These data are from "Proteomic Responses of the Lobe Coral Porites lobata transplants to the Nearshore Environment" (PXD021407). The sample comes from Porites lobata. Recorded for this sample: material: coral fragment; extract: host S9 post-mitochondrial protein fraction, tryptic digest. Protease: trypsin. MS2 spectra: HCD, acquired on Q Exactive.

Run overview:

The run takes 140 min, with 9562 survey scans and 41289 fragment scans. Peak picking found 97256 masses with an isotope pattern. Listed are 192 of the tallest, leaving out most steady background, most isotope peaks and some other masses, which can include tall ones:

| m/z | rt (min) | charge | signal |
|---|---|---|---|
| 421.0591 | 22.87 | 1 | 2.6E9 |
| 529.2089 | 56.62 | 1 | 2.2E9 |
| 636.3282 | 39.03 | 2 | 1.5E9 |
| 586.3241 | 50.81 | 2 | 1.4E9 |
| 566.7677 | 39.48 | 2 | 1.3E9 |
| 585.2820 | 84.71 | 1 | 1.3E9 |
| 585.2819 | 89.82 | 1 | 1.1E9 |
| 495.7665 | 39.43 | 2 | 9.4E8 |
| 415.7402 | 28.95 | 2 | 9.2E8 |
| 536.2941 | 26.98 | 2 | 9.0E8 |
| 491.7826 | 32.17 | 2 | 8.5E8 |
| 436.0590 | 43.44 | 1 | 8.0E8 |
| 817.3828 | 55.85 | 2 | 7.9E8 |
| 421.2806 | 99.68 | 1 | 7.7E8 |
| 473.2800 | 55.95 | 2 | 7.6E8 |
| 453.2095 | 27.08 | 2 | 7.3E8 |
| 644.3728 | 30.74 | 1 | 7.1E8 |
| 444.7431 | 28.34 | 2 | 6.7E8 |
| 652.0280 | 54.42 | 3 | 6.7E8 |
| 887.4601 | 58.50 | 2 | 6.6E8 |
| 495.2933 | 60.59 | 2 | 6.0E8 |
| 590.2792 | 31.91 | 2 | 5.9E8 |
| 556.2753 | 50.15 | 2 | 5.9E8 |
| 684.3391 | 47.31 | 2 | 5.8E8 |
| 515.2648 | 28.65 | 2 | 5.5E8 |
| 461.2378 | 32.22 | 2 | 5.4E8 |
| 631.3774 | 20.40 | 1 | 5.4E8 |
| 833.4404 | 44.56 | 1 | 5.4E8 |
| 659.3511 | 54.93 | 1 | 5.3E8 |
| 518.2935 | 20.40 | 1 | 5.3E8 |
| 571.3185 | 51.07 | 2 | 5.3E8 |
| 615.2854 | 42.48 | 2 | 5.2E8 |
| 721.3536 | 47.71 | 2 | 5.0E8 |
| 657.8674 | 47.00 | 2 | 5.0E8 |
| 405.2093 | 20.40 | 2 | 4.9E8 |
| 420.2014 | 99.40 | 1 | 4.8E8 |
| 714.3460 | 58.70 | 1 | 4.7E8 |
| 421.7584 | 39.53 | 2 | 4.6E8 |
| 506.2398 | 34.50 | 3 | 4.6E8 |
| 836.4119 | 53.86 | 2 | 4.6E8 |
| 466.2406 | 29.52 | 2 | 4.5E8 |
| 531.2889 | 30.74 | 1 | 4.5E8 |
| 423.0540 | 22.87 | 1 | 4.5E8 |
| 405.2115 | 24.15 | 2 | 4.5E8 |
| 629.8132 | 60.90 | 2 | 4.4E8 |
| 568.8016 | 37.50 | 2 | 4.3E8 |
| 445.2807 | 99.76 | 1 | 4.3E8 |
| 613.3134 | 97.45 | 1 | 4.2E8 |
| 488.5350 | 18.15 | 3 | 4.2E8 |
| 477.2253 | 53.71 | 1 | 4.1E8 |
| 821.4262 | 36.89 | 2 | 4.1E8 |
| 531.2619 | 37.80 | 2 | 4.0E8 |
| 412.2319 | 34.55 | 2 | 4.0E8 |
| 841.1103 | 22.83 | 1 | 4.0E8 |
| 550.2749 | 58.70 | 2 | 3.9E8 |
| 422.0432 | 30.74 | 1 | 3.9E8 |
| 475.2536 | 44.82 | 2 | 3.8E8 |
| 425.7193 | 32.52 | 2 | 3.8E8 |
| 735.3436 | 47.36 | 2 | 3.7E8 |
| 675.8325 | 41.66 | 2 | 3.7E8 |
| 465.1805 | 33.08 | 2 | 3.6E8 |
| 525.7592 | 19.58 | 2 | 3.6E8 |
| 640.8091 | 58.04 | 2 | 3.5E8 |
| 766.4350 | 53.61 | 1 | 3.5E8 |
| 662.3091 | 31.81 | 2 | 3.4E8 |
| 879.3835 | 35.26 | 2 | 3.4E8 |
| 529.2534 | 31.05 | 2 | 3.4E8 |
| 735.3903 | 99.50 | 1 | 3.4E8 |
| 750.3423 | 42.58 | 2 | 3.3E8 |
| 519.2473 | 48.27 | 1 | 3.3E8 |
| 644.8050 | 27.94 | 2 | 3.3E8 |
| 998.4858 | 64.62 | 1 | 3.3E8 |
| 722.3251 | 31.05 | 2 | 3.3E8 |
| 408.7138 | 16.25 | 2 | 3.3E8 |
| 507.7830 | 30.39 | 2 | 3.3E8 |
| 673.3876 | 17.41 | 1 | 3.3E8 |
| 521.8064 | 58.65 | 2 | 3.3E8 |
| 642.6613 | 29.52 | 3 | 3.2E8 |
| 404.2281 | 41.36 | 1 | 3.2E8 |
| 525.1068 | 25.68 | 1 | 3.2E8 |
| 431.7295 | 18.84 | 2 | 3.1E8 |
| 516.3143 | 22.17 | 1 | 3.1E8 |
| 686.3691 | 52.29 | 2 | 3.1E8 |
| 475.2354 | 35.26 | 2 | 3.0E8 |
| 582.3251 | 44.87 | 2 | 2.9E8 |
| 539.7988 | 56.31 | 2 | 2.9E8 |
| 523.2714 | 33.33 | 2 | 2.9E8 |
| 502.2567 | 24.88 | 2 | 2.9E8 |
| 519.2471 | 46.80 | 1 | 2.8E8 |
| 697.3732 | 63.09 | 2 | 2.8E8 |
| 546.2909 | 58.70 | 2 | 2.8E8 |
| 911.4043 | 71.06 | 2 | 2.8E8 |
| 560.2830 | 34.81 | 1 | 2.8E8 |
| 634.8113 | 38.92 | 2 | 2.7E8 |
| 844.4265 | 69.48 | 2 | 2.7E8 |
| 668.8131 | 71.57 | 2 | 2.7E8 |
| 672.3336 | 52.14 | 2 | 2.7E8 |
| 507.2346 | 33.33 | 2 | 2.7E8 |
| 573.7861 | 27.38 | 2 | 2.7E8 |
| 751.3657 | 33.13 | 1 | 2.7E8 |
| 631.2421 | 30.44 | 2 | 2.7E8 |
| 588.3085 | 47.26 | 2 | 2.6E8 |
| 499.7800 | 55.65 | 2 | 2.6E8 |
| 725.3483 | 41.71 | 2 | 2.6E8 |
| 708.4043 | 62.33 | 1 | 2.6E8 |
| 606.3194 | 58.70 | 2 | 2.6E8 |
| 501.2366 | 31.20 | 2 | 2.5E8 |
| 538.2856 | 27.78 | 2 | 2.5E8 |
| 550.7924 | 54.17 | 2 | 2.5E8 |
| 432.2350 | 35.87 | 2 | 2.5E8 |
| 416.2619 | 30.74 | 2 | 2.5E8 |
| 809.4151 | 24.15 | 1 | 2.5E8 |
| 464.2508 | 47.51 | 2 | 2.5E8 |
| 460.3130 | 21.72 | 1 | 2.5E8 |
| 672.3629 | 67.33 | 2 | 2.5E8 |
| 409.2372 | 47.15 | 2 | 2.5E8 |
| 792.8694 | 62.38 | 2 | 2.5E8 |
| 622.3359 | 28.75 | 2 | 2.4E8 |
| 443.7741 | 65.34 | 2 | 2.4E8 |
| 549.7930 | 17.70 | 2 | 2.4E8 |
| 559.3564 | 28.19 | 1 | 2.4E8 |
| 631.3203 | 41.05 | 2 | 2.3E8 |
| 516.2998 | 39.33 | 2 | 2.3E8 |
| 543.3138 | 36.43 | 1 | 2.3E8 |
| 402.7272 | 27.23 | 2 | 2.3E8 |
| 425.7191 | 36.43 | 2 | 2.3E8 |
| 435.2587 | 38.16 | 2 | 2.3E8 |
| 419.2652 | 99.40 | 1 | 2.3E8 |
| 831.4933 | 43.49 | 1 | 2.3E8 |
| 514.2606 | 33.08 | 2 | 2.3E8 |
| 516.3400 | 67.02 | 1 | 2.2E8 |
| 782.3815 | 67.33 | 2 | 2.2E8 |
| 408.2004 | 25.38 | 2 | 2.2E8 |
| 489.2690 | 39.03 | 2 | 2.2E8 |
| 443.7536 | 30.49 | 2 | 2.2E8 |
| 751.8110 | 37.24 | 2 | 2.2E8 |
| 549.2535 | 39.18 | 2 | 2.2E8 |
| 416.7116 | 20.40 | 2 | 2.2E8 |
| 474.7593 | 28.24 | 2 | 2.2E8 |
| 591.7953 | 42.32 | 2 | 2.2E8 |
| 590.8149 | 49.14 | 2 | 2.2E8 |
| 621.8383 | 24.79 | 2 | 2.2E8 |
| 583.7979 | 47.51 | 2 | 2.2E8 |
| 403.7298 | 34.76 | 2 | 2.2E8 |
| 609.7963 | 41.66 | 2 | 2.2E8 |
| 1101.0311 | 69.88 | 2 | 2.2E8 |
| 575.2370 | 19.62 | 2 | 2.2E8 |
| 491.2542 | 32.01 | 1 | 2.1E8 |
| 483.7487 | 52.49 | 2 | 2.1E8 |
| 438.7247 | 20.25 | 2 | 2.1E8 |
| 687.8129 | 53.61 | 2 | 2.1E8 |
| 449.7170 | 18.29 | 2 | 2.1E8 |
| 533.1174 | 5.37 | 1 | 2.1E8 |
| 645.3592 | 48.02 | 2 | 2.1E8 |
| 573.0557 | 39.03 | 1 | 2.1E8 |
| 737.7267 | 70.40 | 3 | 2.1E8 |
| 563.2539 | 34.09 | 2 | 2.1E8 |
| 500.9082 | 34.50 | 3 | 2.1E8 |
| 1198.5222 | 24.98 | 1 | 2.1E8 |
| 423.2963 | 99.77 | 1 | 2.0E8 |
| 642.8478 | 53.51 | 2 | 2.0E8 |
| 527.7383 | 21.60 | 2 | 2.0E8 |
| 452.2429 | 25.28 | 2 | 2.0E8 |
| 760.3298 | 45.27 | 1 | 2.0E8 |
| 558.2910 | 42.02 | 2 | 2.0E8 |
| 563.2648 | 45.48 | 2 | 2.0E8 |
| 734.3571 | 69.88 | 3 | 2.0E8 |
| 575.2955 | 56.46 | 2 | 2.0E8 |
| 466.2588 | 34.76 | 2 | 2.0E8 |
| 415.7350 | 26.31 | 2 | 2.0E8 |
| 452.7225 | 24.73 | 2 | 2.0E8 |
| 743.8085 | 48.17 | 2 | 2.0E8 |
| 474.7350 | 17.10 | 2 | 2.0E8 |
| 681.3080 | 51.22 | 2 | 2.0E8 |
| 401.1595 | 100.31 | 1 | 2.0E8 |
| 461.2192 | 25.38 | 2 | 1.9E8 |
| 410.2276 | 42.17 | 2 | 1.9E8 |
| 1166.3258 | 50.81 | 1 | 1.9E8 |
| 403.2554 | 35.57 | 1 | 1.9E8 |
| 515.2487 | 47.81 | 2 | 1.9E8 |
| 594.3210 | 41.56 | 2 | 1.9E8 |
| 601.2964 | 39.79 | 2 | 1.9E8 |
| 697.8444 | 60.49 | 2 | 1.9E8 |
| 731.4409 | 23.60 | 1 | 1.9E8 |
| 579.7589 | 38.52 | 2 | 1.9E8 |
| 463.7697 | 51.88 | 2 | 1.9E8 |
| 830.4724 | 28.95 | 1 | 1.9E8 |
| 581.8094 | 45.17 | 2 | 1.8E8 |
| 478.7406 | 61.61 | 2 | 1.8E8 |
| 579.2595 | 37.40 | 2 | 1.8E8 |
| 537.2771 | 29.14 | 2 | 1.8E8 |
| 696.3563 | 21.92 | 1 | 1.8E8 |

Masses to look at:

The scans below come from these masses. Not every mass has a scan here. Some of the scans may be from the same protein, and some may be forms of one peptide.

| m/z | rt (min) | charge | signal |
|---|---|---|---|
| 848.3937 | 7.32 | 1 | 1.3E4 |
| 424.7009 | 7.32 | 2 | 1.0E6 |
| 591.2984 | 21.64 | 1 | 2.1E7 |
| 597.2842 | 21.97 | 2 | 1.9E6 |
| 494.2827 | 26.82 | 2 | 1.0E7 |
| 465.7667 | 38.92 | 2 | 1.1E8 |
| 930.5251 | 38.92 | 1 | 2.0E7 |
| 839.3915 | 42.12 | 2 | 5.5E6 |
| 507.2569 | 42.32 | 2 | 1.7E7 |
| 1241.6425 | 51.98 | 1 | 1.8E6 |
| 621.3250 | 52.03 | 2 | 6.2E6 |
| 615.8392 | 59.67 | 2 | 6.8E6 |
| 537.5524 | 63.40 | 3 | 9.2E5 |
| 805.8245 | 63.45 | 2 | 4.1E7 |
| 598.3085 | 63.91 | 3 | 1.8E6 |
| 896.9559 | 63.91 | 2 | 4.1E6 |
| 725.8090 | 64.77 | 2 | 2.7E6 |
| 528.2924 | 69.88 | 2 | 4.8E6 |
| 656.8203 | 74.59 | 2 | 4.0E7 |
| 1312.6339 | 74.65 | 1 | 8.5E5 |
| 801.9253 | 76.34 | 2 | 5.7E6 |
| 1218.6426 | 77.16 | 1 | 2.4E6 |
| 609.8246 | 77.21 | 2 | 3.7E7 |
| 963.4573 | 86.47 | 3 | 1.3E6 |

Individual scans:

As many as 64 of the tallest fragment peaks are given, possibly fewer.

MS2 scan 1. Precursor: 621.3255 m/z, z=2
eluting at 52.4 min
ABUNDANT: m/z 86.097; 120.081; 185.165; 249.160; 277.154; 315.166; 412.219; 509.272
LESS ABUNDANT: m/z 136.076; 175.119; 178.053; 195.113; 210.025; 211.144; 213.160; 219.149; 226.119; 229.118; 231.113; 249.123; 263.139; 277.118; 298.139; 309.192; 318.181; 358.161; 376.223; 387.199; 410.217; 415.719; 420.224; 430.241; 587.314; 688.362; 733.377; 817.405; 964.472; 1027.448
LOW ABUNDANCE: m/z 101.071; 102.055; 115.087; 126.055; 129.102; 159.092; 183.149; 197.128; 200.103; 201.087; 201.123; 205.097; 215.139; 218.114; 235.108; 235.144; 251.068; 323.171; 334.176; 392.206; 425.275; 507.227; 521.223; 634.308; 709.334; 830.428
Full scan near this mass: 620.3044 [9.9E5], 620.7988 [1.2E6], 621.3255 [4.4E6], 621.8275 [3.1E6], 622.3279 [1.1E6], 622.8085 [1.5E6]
Ions assigned:
mz,ion
218.114,y(2)
315.166,y(3)
412.219,y(4)
509.272,y(5)
277.154,b(2)
376.223,b(3)
634.308,b(5)
733.377,b(6)
830.428,b(7)
200.103,y(2)-H2O
201.087,y(2)-NH3
298.139,y(3)-NH3
249.160,a(2)
323.171,internal PPQ
358.161,internal VEE
420.224,internal PPPQ
521.223,internal YVEE
86.097,L/I immonium
101.071,Q immonium
102.055,E immonium
136.076,Y immonium
Call: IYVEEVPPPQA
Confidence: 99%
From: CTHRC1 C-terminal domain-containing protein (PLOB_00019622, A0ABN8NI41)

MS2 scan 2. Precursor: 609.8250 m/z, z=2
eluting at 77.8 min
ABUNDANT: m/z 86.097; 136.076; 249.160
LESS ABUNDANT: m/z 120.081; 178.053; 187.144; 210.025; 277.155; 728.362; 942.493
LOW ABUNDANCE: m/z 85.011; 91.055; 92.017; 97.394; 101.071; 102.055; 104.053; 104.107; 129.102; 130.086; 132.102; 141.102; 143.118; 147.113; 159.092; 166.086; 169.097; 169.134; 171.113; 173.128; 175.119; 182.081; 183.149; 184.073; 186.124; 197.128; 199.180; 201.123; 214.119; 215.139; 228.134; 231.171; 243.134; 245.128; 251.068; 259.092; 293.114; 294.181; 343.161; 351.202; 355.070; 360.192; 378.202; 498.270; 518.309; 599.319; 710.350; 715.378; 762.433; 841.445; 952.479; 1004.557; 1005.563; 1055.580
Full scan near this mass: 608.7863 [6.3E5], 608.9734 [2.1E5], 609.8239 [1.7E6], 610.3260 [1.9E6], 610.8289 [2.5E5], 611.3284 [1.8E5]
Ions assigned:
mz,ion
147.113,y(1)
294.181,y(2)
351.202,y(3)
498.270,y(4)
599.319,y(5)
728.362,y(6)
841.445,y(7)
942.493,y(8)
1055.580,y(9)
277.155,b(2)
378.202,b(3)
129.102,y(1)-H2O
130.086,y(1)-NH3
710.350,y(6)-H2O
360.192,b(3)-H2O
249.160,a(2)
187.144,internal LT-CO
197.128,internal LT-H2O
215.139,internal LT
243.134,internal LE
86.097,L/I immonium
102.055,E immonium
120.081,F immonium
136.076,Y immonium
Call: YLTLETFGFK
Confidence: 99%
From: Fascin-like domain-containing protein (PLOB_00005541, A0ABN8QFW9)

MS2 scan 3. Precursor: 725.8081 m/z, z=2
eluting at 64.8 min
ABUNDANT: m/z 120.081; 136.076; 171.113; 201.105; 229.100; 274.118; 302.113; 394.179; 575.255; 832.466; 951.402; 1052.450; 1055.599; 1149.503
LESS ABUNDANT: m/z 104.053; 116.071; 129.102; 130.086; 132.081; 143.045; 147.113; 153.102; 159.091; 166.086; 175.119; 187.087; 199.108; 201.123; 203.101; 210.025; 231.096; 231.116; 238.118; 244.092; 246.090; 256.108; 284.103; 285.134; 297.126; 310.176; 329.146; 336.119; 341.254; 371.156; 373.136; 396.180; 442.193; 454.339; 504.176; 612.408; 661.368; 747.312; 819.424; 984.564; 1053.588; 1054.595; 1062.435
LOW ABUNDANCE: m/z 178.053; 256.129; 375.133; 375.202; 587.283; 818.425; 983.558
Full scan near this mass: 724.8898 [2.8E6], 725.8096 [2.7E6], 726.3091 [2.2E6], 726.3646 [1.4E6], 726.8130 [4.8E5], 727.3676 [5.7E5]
Ions assigned:
mz,ion
147.113,y(1)
310.176,y(2)
587.283,y(4)
747.312,y(5)
951.402,y(7)
1052.450,y(8)
1149.503,y(9)
575.255,y(9)²⁺
302.113,b(2)
129.102,y(1)-H2O
130.086,y(1)-NH3
284.103,b(2)-H2O
274.118,a(2)
238.118,internal PTG-H2O
256.129,internal PTG
120.081,F immonium
136.076,Y immonium
159.091,W immonium
Call: DWPTGFC(+57.02)NYYK
Confidence: 99%
From: BPTI/Kunitz inhibitor domain-containing protein (PLOB_00037997, A0ABN8P6J6)

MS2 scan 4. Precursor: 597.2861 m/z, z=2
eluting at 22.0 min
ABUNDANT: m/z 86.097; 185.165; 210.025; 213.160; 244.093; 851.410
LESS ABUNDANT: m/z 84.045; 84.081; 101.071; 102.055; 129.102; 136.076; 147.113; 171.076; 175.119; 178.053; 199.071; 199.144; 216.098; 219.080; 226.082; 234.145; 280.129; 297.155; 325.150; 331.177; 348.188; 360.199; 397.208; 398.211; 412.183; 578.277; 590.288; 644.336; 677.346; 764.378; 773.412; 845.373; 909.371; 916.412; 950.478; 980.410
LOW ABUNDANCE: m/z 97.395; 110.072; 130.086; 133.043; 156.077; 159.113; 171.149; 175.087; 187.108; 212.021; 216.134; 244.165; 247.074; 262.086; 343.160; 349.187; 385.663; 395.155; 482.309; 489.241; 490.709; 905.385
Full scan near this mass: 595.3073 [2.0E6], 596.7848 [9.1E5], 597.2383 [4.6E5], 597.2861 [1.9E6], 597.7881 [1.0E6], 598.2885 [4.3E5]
Ions assigned:
mz,ion
147.113,y(1)
234.145,y(2)
348.188,y(3)
578.277,y(5)
677.346,y(6)
764.378,y(7)
851.410,y(8)
950.478,y(9)
244.093,b(2)
343.160,b(3)
129.102,y(1)-H2O
130.086,y(1)-NH3
216.134,y(2)-H2O
226.082,b(2)-H2O
325.150,b(3)-H2O
412.183,b(4)-H2O
102.055,a(1)
216.098,a(2)
84.045,E-H2O immonium
84.081,K-NH3 immonium
Call: ENVSSVTENSK
Confidence: 99%
From: Beta-taxilin (PLOB_00000423, A0ABN8MN34)

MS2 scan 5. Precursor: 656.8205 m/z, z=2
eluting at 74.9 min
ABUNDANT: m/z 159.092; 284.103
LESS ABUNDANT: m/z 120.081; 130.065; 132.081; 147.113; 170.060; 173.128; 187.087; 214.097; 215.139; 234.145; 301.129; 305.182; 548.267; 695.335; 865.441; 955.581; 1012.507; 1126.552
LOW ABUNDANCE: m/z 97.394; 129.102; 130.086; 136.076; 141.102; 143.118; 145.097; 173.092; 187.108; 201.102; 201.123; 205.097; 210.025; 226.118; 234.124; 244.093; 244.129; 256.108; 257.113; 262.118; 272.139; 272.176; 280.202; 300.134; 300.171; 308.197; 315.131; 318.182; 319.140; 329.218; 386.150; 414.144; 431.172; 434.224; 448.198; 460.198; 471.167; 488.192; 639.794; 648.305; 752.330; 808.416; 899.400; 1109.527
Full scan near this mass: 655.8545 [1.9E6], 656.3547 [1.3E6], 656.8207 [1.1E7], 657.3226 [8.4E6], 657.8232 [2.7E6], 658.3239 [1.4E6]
Ions assigned:
mz,ion
147.113,y(1)
234.145,y(2)
305.182,y(3)
434.224,y(4)
548.267,y(5)
695.335,y(6)
808.416,y(7)
865.441,y(8)
1012.507,y(9)
1126.552,y(10)
301.129,b(2)
448.198,b(3)
129.102,y(1)-H2O
130.086,y(1)-NH3
1109.527,y(10)-NH3
284.103,b(2)-NH3
431.172,b(3)-NH3
488.192,b(4)-NH3
648.305,p-NH3²⁺
205.097,internal FG
234.124,internal NF-CO
244.093,internal NE
262.118,internal NF
315.131,internal NEA
318.182,internal FGL
319.140,internal NFG
120.081,F immonium
159.092,W immonium
Call: WNFGLFNEASK
Confidence: 99%
From: Fascin-like domain-containing protein (PLOB_00005541, A0ABN8QFW9)

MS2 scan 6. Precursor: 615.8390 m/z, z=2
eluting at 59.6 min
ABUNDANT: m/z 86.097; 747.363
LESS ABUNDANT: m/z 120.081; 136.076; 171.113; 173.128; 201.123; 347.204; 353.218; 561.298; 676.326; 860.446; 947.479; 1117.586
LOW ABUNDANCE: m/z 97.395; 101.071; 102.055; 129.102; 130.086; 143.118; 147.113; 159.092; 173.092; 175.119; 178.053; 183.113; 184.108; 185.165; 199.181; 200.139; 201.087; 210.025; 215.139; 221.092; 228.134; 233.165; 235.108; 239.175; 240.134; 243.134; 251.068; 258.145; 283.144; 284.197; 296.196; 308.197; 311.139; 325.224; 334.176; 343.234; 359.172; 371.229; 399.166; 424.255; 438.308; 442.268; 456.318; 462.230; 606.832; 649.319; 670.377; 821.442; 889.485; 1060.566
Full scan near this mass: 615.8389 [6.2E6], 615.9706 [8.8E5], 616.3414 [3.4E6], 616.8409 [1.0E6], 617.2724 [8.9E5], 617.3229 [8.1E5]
Ions assigned:
mz,ion
175.119,y(1)
347.204,y(3)
462.230,y(4)
561.298,y(5)
676.326,y(6)
747.363,y(7)
860.446,y(8)
947.479,y(9)
1060.566,y(10)
1117.586,y(11)
171.113,b(2)
284.197,b(3)
371.229,b(4)
670.377,b(7)
353.218,b(4)-H2O
143.118,a(2)
343.234,a(4)
606.832,p-H2O²⁺
173.092,internal TA
173.128,internal LS-CO
183.113,internal LS-H2O
201.123,internal LS
240.134,internal GLS-H2O
258.145,internal GLS
86.097,L/I immonium
Call: IGLSLADVDTAR
Confidence: 99%
From: VOC domain-containing protein (PLOB_00043180, A0ABN8PG19)

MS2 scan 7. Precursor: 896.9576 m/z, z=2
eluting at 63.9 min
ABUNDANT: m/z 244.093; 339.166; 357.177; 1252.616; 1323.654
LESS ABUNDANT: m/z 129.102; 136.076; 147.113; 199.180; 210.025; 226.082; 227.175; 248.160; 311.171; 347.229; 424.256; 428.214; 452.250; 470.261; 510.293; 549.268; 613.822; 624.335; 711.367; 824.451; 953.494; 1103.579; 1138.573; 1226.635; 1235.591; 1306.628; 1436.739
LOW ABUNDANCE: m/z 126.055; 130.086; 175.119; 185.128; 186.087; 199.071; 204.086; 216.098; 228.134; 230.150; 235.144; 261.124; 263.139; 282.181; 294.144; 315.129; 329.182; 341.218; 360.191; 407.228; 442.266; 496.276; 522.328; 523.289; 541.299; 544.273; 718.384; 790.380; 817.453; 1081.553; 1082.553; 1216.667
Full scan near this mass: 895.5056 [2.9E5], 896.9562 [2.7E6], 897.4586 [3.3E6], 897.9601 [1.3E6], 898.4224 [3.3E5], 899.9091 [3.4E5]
Ions assigned:
mz,ion
147.113,y(1)
248.160,y(2)
347.229,y(3)
510.293,y(4)
624.335,y(5)
711.367,y(6)
824.451,y(7)
953.494,y(8)
1081.553,y(9)
1138.573,y(10)
1252.616,y(11)
1323.654,y(12)
1436.739,y(13)
244.093,b(2)
357.177,b(3)
470.261,b(4)
541.299,b(5)
1082.553,b(10)
129.102,y(1)-H2O
130.086,y(1)-NH3
230.150,y(2)-H2O
1235.591,y(11)-NH3
1306.628,y(12)-NH3
226.082,b(2)-H2O
339.166,b(3)-H2O
452.250,b(4)-H2O
523.289,b(5)-H2O
216.098,a(2)
329.182,a(3)
442.266,a(4)
185.128,internal LA
186.087,internal AN
199.180,internal LL-CO
227.175,internal LL
228.134,internal NL
235.144,internal YV-CO
263.139,internal YV
315.129,internal GQE
341.218,internal NLL
428.214,internal GQEL
136.076,Y immonium
Call: ENLLANGQELSNYVTK
Confidence: 99%
From: V-type proton ATPase subunit C (PLOB_00018195, A0ABN8RDY3)

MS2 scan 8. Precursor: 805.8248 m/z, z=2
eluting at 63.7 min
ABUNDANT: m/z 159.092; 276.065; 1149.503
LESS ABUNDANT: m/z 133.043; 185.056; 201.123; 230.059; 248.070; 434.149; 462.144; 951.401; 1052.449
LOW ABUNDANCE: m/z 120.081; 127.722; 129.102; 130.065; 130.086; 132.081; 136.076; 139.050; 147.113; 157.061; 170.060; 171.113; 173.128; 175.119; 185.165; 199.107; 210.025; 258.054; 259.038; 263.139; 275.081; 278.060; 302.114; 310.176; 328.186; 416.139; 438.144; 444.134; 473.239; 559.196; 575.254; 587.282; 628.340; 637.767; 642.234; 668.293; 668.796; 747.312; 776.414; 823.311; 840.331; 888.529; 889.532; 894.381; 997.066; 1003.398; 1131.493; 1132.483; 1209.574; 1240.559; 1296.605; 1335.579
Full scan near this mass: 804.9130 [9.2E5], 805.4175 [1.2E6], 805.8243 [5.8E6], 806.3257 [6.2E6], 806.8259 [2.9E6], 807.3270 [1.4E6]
Against scan 3, the neutral mass is about 160.03 Da heavier. Shared peaks include that scan's y(1), y(2), y(4), y(5), y(7), y(8), y(9) and y(9)²⁺. Moved by the same mass: that scan's b(2) to 462.144 (b(3) here).
Ions assigned:
mz,ion
147.113,y(1)
310.176,y(2)
473.239,y(3)
587.282,y(4)
747.312,y(5)
894.381,y(6)
951.401,y(7)
1052.449,y(8)
1149.503,y(9)
575.254,y(9)²⁺
1335.579,y(10)
668.293,y(10)²⁺
276.065,b(2)
462.144,b(3)
559.196,b(4)
129.102,y(1)-H2O
130.086,y(1)-NH3
1131.493,y(9)-H2O
1132.483,y(9)-NH3
258.054,b(2)-H2O
444.134,b(3)-H2O
642.234,b(5)-H2O
133.043,a(1)
248.070,a(2)
434.149,a(3)
171.113,internal PT-CO
199.107,internal PT
275.081,internal C(+57.02)N
302.114,internal DW
438.144,internal C(+57.02)NY
120.081,F immonium
136.076,Y immonium
159.092,W immonium
668.796,y(10)²⁺ M+1
Call: C(+57.02)DWPTGFC(+57.02)NYYK
Confidence: 99%
From: BPTI/Kunitz inhibitor domain-containing protein (PLOB_00037997, A0ABN8P6J6)

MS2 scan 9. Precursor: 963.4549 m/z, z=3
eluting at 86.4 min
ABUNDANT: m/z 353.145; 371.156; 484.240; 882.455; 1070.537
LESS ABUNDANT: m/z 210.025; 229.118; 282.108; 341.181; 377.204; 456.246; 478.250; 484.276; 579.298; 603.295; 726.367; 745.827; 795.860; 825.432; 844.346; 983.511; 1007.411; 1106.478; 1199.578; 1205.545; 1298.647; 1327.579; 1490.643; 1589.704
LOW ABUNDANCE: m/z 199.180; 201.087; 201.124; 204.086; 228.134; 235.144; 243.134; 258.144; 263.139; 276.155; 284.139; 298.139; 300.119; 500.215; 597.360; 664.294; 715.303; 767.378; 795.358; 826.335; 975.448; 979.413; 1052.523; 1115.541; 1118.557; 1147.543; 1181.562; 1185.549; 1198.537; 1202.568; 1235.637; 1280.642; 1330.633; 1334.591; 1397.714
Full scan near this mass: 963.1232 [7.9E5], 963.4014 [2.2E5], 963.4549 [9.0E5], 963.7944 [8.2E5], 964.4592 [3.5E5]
Ions assigned: nothing assigned
Call: not identified

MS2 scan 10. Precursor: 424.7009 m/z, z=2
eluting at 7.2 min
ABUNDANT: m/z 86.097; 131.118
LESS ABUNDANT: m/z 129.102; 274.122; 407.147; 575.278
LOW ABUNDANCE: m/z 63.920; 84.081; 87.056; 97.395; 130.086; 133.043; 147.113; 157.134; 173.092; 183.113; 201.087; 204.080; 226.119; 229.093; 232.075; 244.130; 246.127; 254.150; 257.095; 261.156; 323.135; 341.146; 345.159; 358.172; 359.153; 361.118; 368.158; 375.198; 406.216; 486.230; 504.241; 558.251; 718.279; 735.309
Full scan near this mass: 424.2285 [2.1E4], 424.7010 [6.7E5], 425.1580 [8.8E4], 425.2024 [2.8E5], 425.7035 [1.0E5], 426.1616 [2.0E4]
Ions assigned:
mz,ion
147.113,y(1)
261.156,y(2)
375.198,y(3)
504.241,y(4)
575.278,y(5)
735.309,y(6)
368.158,y(6)²⁺
274.122,b(2)
345.159,b(3)
129.102,y(1)-H2O
130.086,y(1)-NH3
244.130,y(2)-NH3
358.172,y(3)-NH3
486.230,y(4)-H2O
558.251,y(5)-NH3
718.279,y(6)-NH3
359.153,y(6)-H2O²⁺
246.127,a(2)
173.092,internal AE-CO
201.087,internal AE
204.080,internal C(+57.02)A-CO
229.093,internal NN
232.075,internal C(+57.02)A
361.118,internal C(+57.02)AE
84.081,K-NH3 immonium
86.097,L/I immonium
87.056,N immonium
133.043,C(cam) immonium
Call: LC(+57.02)AENNK
Confidence: 98%
From: BPTI/Kunitz inhibitor domain-containing protein (PLOB_00037997, A0ABN8P6J6)

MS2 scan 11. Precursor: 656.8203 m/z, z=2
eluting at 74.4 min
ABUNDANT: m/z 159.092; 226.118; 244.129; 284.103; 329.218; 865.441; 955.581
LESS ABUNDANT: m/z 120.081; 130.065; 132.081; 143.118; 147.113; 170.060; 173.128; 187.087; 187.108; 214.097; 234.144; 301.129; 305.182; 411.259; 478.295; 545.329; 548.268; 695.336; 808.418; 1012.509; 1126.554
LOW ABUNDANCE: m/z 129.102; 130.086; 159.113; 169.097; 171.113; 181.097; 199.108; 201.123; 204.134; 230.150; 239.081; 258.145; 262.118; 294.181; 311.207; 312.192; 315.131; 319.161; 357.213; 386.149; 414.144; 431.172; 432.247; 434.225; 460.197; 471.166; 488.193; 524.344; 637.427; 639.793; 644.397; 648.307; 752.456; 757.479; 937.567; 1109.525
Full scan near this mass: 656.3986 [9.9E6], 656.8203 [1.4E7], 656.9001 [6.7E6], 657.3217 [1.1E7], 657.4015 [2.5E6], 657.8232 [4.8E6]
The same precursor as scan 5 and at about the same time. Recurring here: that scan's y(3), y(4), y(5), y(6), y(7), y(8), y(9) and y(10).
Ions assigned:
mz,ion
147.113,y(1)
234.144,y(2)
305.182,y(3)
434.225,y(4)
548.268,y(5)
695.336,y(6)
808.418,y(7)
865.441,y(8)
1012.509,y(9)
1126.554,y(10)
301.129,b(2)
129.102,y(1)-H2O
130.086,y(1)-NH3
1109.525,y(10)-NH3
284.103,b(2)-NH3
431.172,b(3)-NH3
488.193,b(4)-NH3
648.307,p-NH3²⁺
143.118,internal GL-CO
171.113,internal GL
262.118,internal NF
315.131,internal NEA
120.081,F immonium
159.092,W immonium
Call: WNFGLFNEASK
Confidence: 99%
From: Fascin-like domain-containing protein (PLOB_00005541, A0ABN8QFW9)
Probable second peptide in the scan: VSGIPTLVLLDGK (2+, m/z 656.40): b(2) 187.108, y(2) 204.134, b(3) 244.129, y(3) 319.161, b(4) 357.213, y(4) 432.247, y(5) 545.329, y(6) 644.397, y(7) 757.479, y(9) 955.581

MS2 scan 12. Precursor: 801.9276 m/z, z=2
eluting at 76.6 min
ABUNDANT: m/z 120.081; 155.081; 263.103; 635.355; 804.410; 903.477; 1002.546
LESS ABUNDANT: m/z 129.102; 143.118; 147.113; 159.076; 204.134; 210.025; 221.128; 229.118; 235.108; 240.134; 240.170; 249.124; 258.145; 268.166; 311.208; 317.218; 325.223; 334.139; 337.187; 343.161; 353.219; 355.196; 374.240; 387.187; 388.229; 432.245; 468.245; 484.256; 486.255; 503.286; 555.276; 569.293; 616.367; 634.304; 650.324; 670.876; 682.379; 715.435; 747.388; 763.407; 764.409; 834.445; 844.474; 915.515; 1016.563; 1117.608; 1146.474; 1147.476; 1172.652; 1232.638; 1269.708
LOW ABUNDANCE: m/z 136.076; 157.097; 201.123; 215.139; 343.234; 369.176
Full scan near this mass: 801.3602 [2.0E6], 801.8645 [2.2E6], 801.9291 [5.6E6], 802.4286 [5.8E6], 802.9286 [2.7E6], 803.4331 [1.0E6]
Ions assigned:
mz,ion
147.113,y(1)
204.134,y(2)
317.218,y(3)
432.245,y(4)
634.304,y(6)
747.388,y(7)
804.410,y(8)
903.477,y(9)
1016.563,y(10)
1117.608,y(11)
1232.638,y(12)
157.097,b(2)
258.145,b(3)
486.255,b(5)
240.134,b(3)-H2O
353.219,b(4)-H2O
468.245,b(5)-H2O
569.293,b(6)-H2O
682.379,b(7)-H2O
129.102,a(2)
387.187,internal GTLD
Call: VGTLDTLVGLSDDLGK
Confidence: 90%
From: V-type proton ATPase subunit C (PLOB_00018195, A0ABN8RDY3)

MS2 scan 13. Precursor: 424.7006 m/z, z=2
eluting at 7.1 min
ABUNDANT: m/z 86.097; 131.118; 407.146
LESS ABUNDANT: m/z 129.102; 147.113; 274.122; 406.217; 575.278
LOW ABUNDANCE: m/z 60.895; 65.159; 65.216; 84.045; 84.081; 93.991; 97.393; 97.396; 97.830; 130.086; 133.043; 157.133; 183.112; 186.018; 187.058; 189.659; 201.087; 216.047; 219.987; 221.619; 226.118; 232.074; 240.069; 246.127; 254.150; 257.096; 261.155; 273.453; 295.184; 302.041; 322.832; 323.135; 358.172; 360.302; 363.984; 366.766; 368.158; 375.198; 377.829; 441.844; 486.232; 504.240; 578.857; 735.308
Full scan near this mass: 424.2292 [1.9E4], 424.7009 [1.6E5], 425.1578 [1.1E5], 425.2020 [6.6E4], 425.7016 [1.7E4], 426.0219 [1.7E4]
The same precursor as scan 10 and at about the same time. The peaks in common include scan 10's b(2), y(1), y(2), y(3), y(4), y(5), y(6) and y(6)²⁺.
Ions assigned:
mz,ion
147.113,y(1)
261.155,y(2)
375.198,y(3)
504.240,y(4)
575.278,y(5)
735.308,y(6)
368.158,y(6)²⁺
274.122,b(2)
129.102,y(1)-H2O
130.086,y(1)-NH3
358.172,y(3)-NH3
486.232,y(4)-H2O
246.127,a(2)
201.087,internal AE
232.074,internal C(+57.02)A
84.045,E-H2O immonium
84.081,K-NH3 immonium
86.097,L/I immonium
133.043,C(cam) immonium
Call: LC(+57.02)AENNK
Confidence: 98%
From: BPTI/Kunitz inhibitor domain-containing protein (PLOB_00037997, A0ABN8P6J6)

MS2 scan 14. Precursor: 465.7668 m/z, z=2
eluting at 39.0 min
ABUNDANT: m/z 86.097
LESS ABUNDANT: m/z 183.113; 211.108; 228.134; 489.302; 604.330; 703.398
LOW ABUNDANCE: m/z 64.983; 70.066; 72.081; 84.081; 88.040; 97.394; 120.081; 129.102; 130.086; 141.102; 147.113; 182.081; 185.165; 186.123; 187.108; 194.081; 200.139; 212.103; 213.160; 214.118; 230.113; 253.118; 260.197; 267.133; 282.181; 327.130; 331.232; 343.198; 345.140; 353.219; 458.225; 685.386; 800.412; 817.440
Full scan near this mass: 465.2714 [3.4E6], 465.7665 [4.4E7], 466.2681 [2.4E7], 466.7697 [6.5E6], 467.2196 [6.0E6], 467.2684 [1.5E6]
Ions assigned:
mz,ion
147.113,y(1)
260.197,y(2)
331.232,y(3)
489.302,y(5)
604.330,y(6)
703.398,y(7)
817.440,y(8)
228.134,b(2)
129.102,y(1)-H2O
130.086,y(1)-NH3
685.386,y(7)-H2O
343.198,y(7)-H2O²⁺
800.412,y(8)-NH3
211.108,b(2)-NH3
200.139,a(2)
186.123,internal NV-CO
212.103,internal GTA-H2O
214.118,internal NV
230.113,internal GTA
345.140,internal DGTA
72.081,V immonium
84.081,K-NH3 immonium
86.097,L/I immonium
88.040,D immonium
Call: LNVDGTALK
Confidence: 99%
From: Fascin-like domain-containing protein (PLOB_00005541, A0ABN8QFW9)

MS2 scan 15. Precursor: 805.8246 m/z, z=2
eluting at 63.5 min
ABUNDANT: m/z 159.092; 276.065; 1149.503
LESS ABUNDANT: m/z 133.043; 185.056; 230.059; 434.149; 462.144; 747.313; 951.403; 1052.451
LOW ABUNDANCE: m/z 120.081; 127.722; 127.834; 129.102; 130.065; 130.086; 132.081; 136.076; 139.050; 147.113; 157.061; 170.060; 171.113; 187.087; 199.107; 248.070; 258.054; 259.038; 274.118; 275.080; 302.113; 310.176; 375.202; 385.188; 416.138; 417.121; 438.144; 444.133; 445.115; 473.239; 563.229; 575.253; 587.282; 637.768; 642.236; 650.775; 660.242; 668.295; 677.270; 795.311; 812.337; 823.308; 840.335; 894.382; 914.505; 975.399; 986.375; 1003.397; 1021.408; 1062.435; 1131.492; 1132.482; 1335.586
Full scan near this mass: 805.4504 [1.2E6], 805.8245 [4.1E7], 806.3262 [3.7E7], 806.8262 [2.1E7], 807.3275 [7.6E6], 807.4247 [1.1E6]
The same precursor as scan 8 and at about the same time. Shared peaks include that scan's y(5), y(6), y(7), y(8), y(9), y(9)²⁺, y(10) and y(10)²⁺.
Ions assigned:
mz,ion
147.113,y(1)
310.176,y(2)
473.239,y(3)
587.282,y(4)
747.313,y(5)
894.382,y(6)
951.403,y(7)
1052.451,y(8)
1149.503,y(9)
575.253,y(9)²⁺
1335.586,y(10)
668.295,y(10)²⁺
276.065,b(2)
462.144,b(3)
660.242,b(5)
129.102,y(1)-H2O
130.086,y(1)-NH3
1131.492,y(9)-H2O
1132.482,y(9)-NH3
258.054,b(2)-H2O
444.133,b(3)-H2O
642.236,b(5)-H2O
133.043,a(1)
248.070,a(2)
434.149,a(3)
171.113,internal PT-CO
199.107,internal PT
274.118,internal DW-CO
275.080,internal C(+57.02)N
302.113,internal DW
385.188,internal WPT
438.144,internal C(+57.02)NY
563.229,internal PTGFC(+57.02)
677.270,internal PTGFC(+57.02)N
120.081,F immonium
136.076,Y immonium
159.092,W immonium
Call: C(+57.02)DWPTGFC(+57.02)NYYK
Confidence: 99%
From: BPTI/Kunitz inhibitor domain-containing protein (PLOB_00037997, A0ABN8P6J6)

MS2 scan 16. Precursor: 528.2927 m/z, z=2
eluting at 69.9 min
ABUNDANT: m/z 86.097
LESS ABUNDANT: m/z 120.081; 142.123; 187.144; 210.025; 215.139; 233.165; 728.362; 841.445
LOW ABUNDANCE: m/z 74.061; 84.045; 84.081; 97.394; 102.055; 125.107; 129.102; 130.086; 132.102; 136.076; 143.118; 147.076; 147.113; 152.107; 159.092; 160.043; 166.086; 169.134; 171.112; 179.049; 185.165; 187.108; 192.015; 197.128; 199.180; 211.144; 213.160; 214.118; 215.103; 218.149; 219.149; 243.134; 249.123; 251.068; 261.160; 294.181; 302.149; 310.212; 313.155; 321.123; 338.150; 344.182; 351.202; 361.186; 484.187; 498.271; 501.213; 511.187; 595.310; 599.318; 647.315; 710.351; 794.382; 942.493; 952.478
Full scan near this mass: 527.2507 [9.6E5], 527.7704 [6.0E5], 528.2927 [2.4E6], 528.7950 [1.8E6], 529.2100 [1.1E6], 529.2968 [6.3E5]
Relative to scan 2, this peptide measures about 163.06 Da lighter. The peaks in common include that scan's y(1), y(2), y(3), y(4), y(5), y(6), y(7) and y(8). Moved by the same mass: that scan's b(3) to 215.139 (b(2) here).
Ions assigned:
mz,ion
147.113,y(1)
294.181,y(2)
351.202,y(3)
498.271,y(4)
599.318,y(5)
728.362,y(6)
841.445,y(7)
942.493,y(8)
215.139,b(2)
129.102,y(1)-H2O
130.086,y(1)-NH3
710.351,y(6)-H2O
197.128,b(2)-H2O
310.212,b(3)-H2O
187.144,a(2)
243.134,internal LE
249.123,internal TF
344.182,internal TLE
74.061,T immonium
84.045,E-H2O immonium
84.081,K-NH3 immonium
86.097,L/I immonium
102.055,E immonium
120.081,F immonium
Call: LTLETFGFK
Confidence: 99%
From: Fascin-like domain-containing protein (PLOB_00005541, A0ABN8QFW9)

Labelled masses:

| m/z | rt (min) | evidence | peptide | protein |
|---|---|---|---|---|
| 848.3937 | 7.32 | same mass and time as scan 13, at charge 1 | LC(+57.02)AENNK | BPTI/Kunitz inhibitor domain-containing protein (A0ABN8P6J6) |
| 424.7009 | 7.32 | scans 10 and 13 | LC(+57.02)AENNK | BPTI/Kunitz inhibitor domain-containing protein (A0ABN8P6J6) |
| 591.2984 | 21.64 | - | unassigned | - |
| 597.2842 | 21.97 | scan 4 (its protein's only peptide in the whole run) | ENVSSVTENSK | Beta-taxilin (A0ABN8MN34) (rests on one peptide) |
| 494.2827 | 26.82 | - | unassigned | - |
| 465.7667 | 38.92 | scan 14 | LNVDGTALK | Fascin-like domain-containing protein (A0ABN8QFW9) |
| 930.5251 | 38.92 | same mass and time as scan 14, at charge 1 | LNVDGTALK | Fascin-like domain-containing protein (A0ABN8QFW9) |
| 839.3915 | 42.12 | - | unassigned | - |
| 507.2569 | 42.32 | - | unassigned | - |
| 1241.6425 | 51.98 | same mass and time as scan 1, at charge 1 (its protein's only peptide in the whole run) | IYVEEVPPPQA | CTHRC1 C-terminal domain-containing protein (A0ABN8NI41) (rests on one peptide) |
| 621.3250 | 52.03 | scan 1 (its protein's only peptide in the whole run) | IYVEEVPPPQA | CTHRC1 C-terminal domain-containing protein (A0ABN8NI41) (rests on one peptide) |
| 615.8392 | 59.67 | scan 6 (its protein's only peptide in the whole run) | IGLSLADVDTAR | VOC domain-containing protein (A0ABN8PG19) (rests on one peptide) |
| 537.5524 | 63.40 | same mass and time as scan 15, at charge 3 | C(+57.02)DWPTGFC(+57.02)NYYK | BPTI/Kunitz inhibitor domain-containing protein (A0ABN8P6J6) |
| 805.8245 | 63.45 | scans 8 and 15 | C(+57.02)DWPTGFC(+57.02)NYYK | BPTI/Kunitz inhibitor domain-containing protein (A0ABN8P6J6) |
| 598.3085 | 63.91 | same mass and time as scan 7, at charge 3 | ENLLANGQELSNYVTK | V-type proton ATPase subunit C (A0ABN8RDY3) |
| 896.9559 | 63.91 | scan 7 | ENLLANGQELSNYVTK | V-type proton ATPase subunit C (A0ABN8RDY3) |
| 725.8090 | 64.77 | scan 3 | DWPTGFC(+57.02)NYYK | BPTI/Kunitz inhibitor domain-containing protein (A0ABN8P6J6) |
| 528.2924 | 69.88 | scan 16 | LTLETFGFK | Fascin-like domain-containing protein (A0ABN8QFW9) |
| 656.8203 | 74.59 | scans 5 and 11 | WNFGLFNEASK | Fascin-like domain-containing protein (A0ABN8QFW9) |
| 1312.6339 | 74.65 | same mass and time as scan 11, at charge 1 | WNFGLFNEASK | Fascin-like domain-containing protein (A0ABN8QFW9) |
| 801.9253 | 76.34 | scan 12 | VGTLDTLVGLSDDLGK | V-type proton ATPase subunit C (A0ABN8RDY3) |
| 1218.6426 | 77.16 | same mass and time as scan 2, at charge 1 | YLTLETFGFK | Fascin-like domain-containing protein (A0ABN8QFW9) |
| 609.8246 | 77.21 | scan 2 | YLTLETFGFK | Fascin-like domain-containing protein (A0ABN8QFW9) |
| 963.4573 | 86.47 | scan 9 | unassigned | - |

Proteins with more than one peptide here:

- Scans 2, 5, 11, 14 and 16: 4 peptides of Fascin-like domain-containing protein (PLOB_00005541, A0ABN8QFW9). These scans cover residues 20-30 and 32-50 of its 499 residues.
- Scans 3, 8, 10, 13 and 15: 3 peptides of BPTI/Kunitz inhibitor domain-containing protein (PLOB_00037997, A0ABN8P6J6). These scans cover residues 92-103 and 161-167 of its 182 residues.
- Scans 7 and 12: 2 peptides of V-type proton ATPase subunit C (PLOB_00018195, A0ABN8RDY3). These scans cover residues 42-57 and 86-101 of its 381 residues.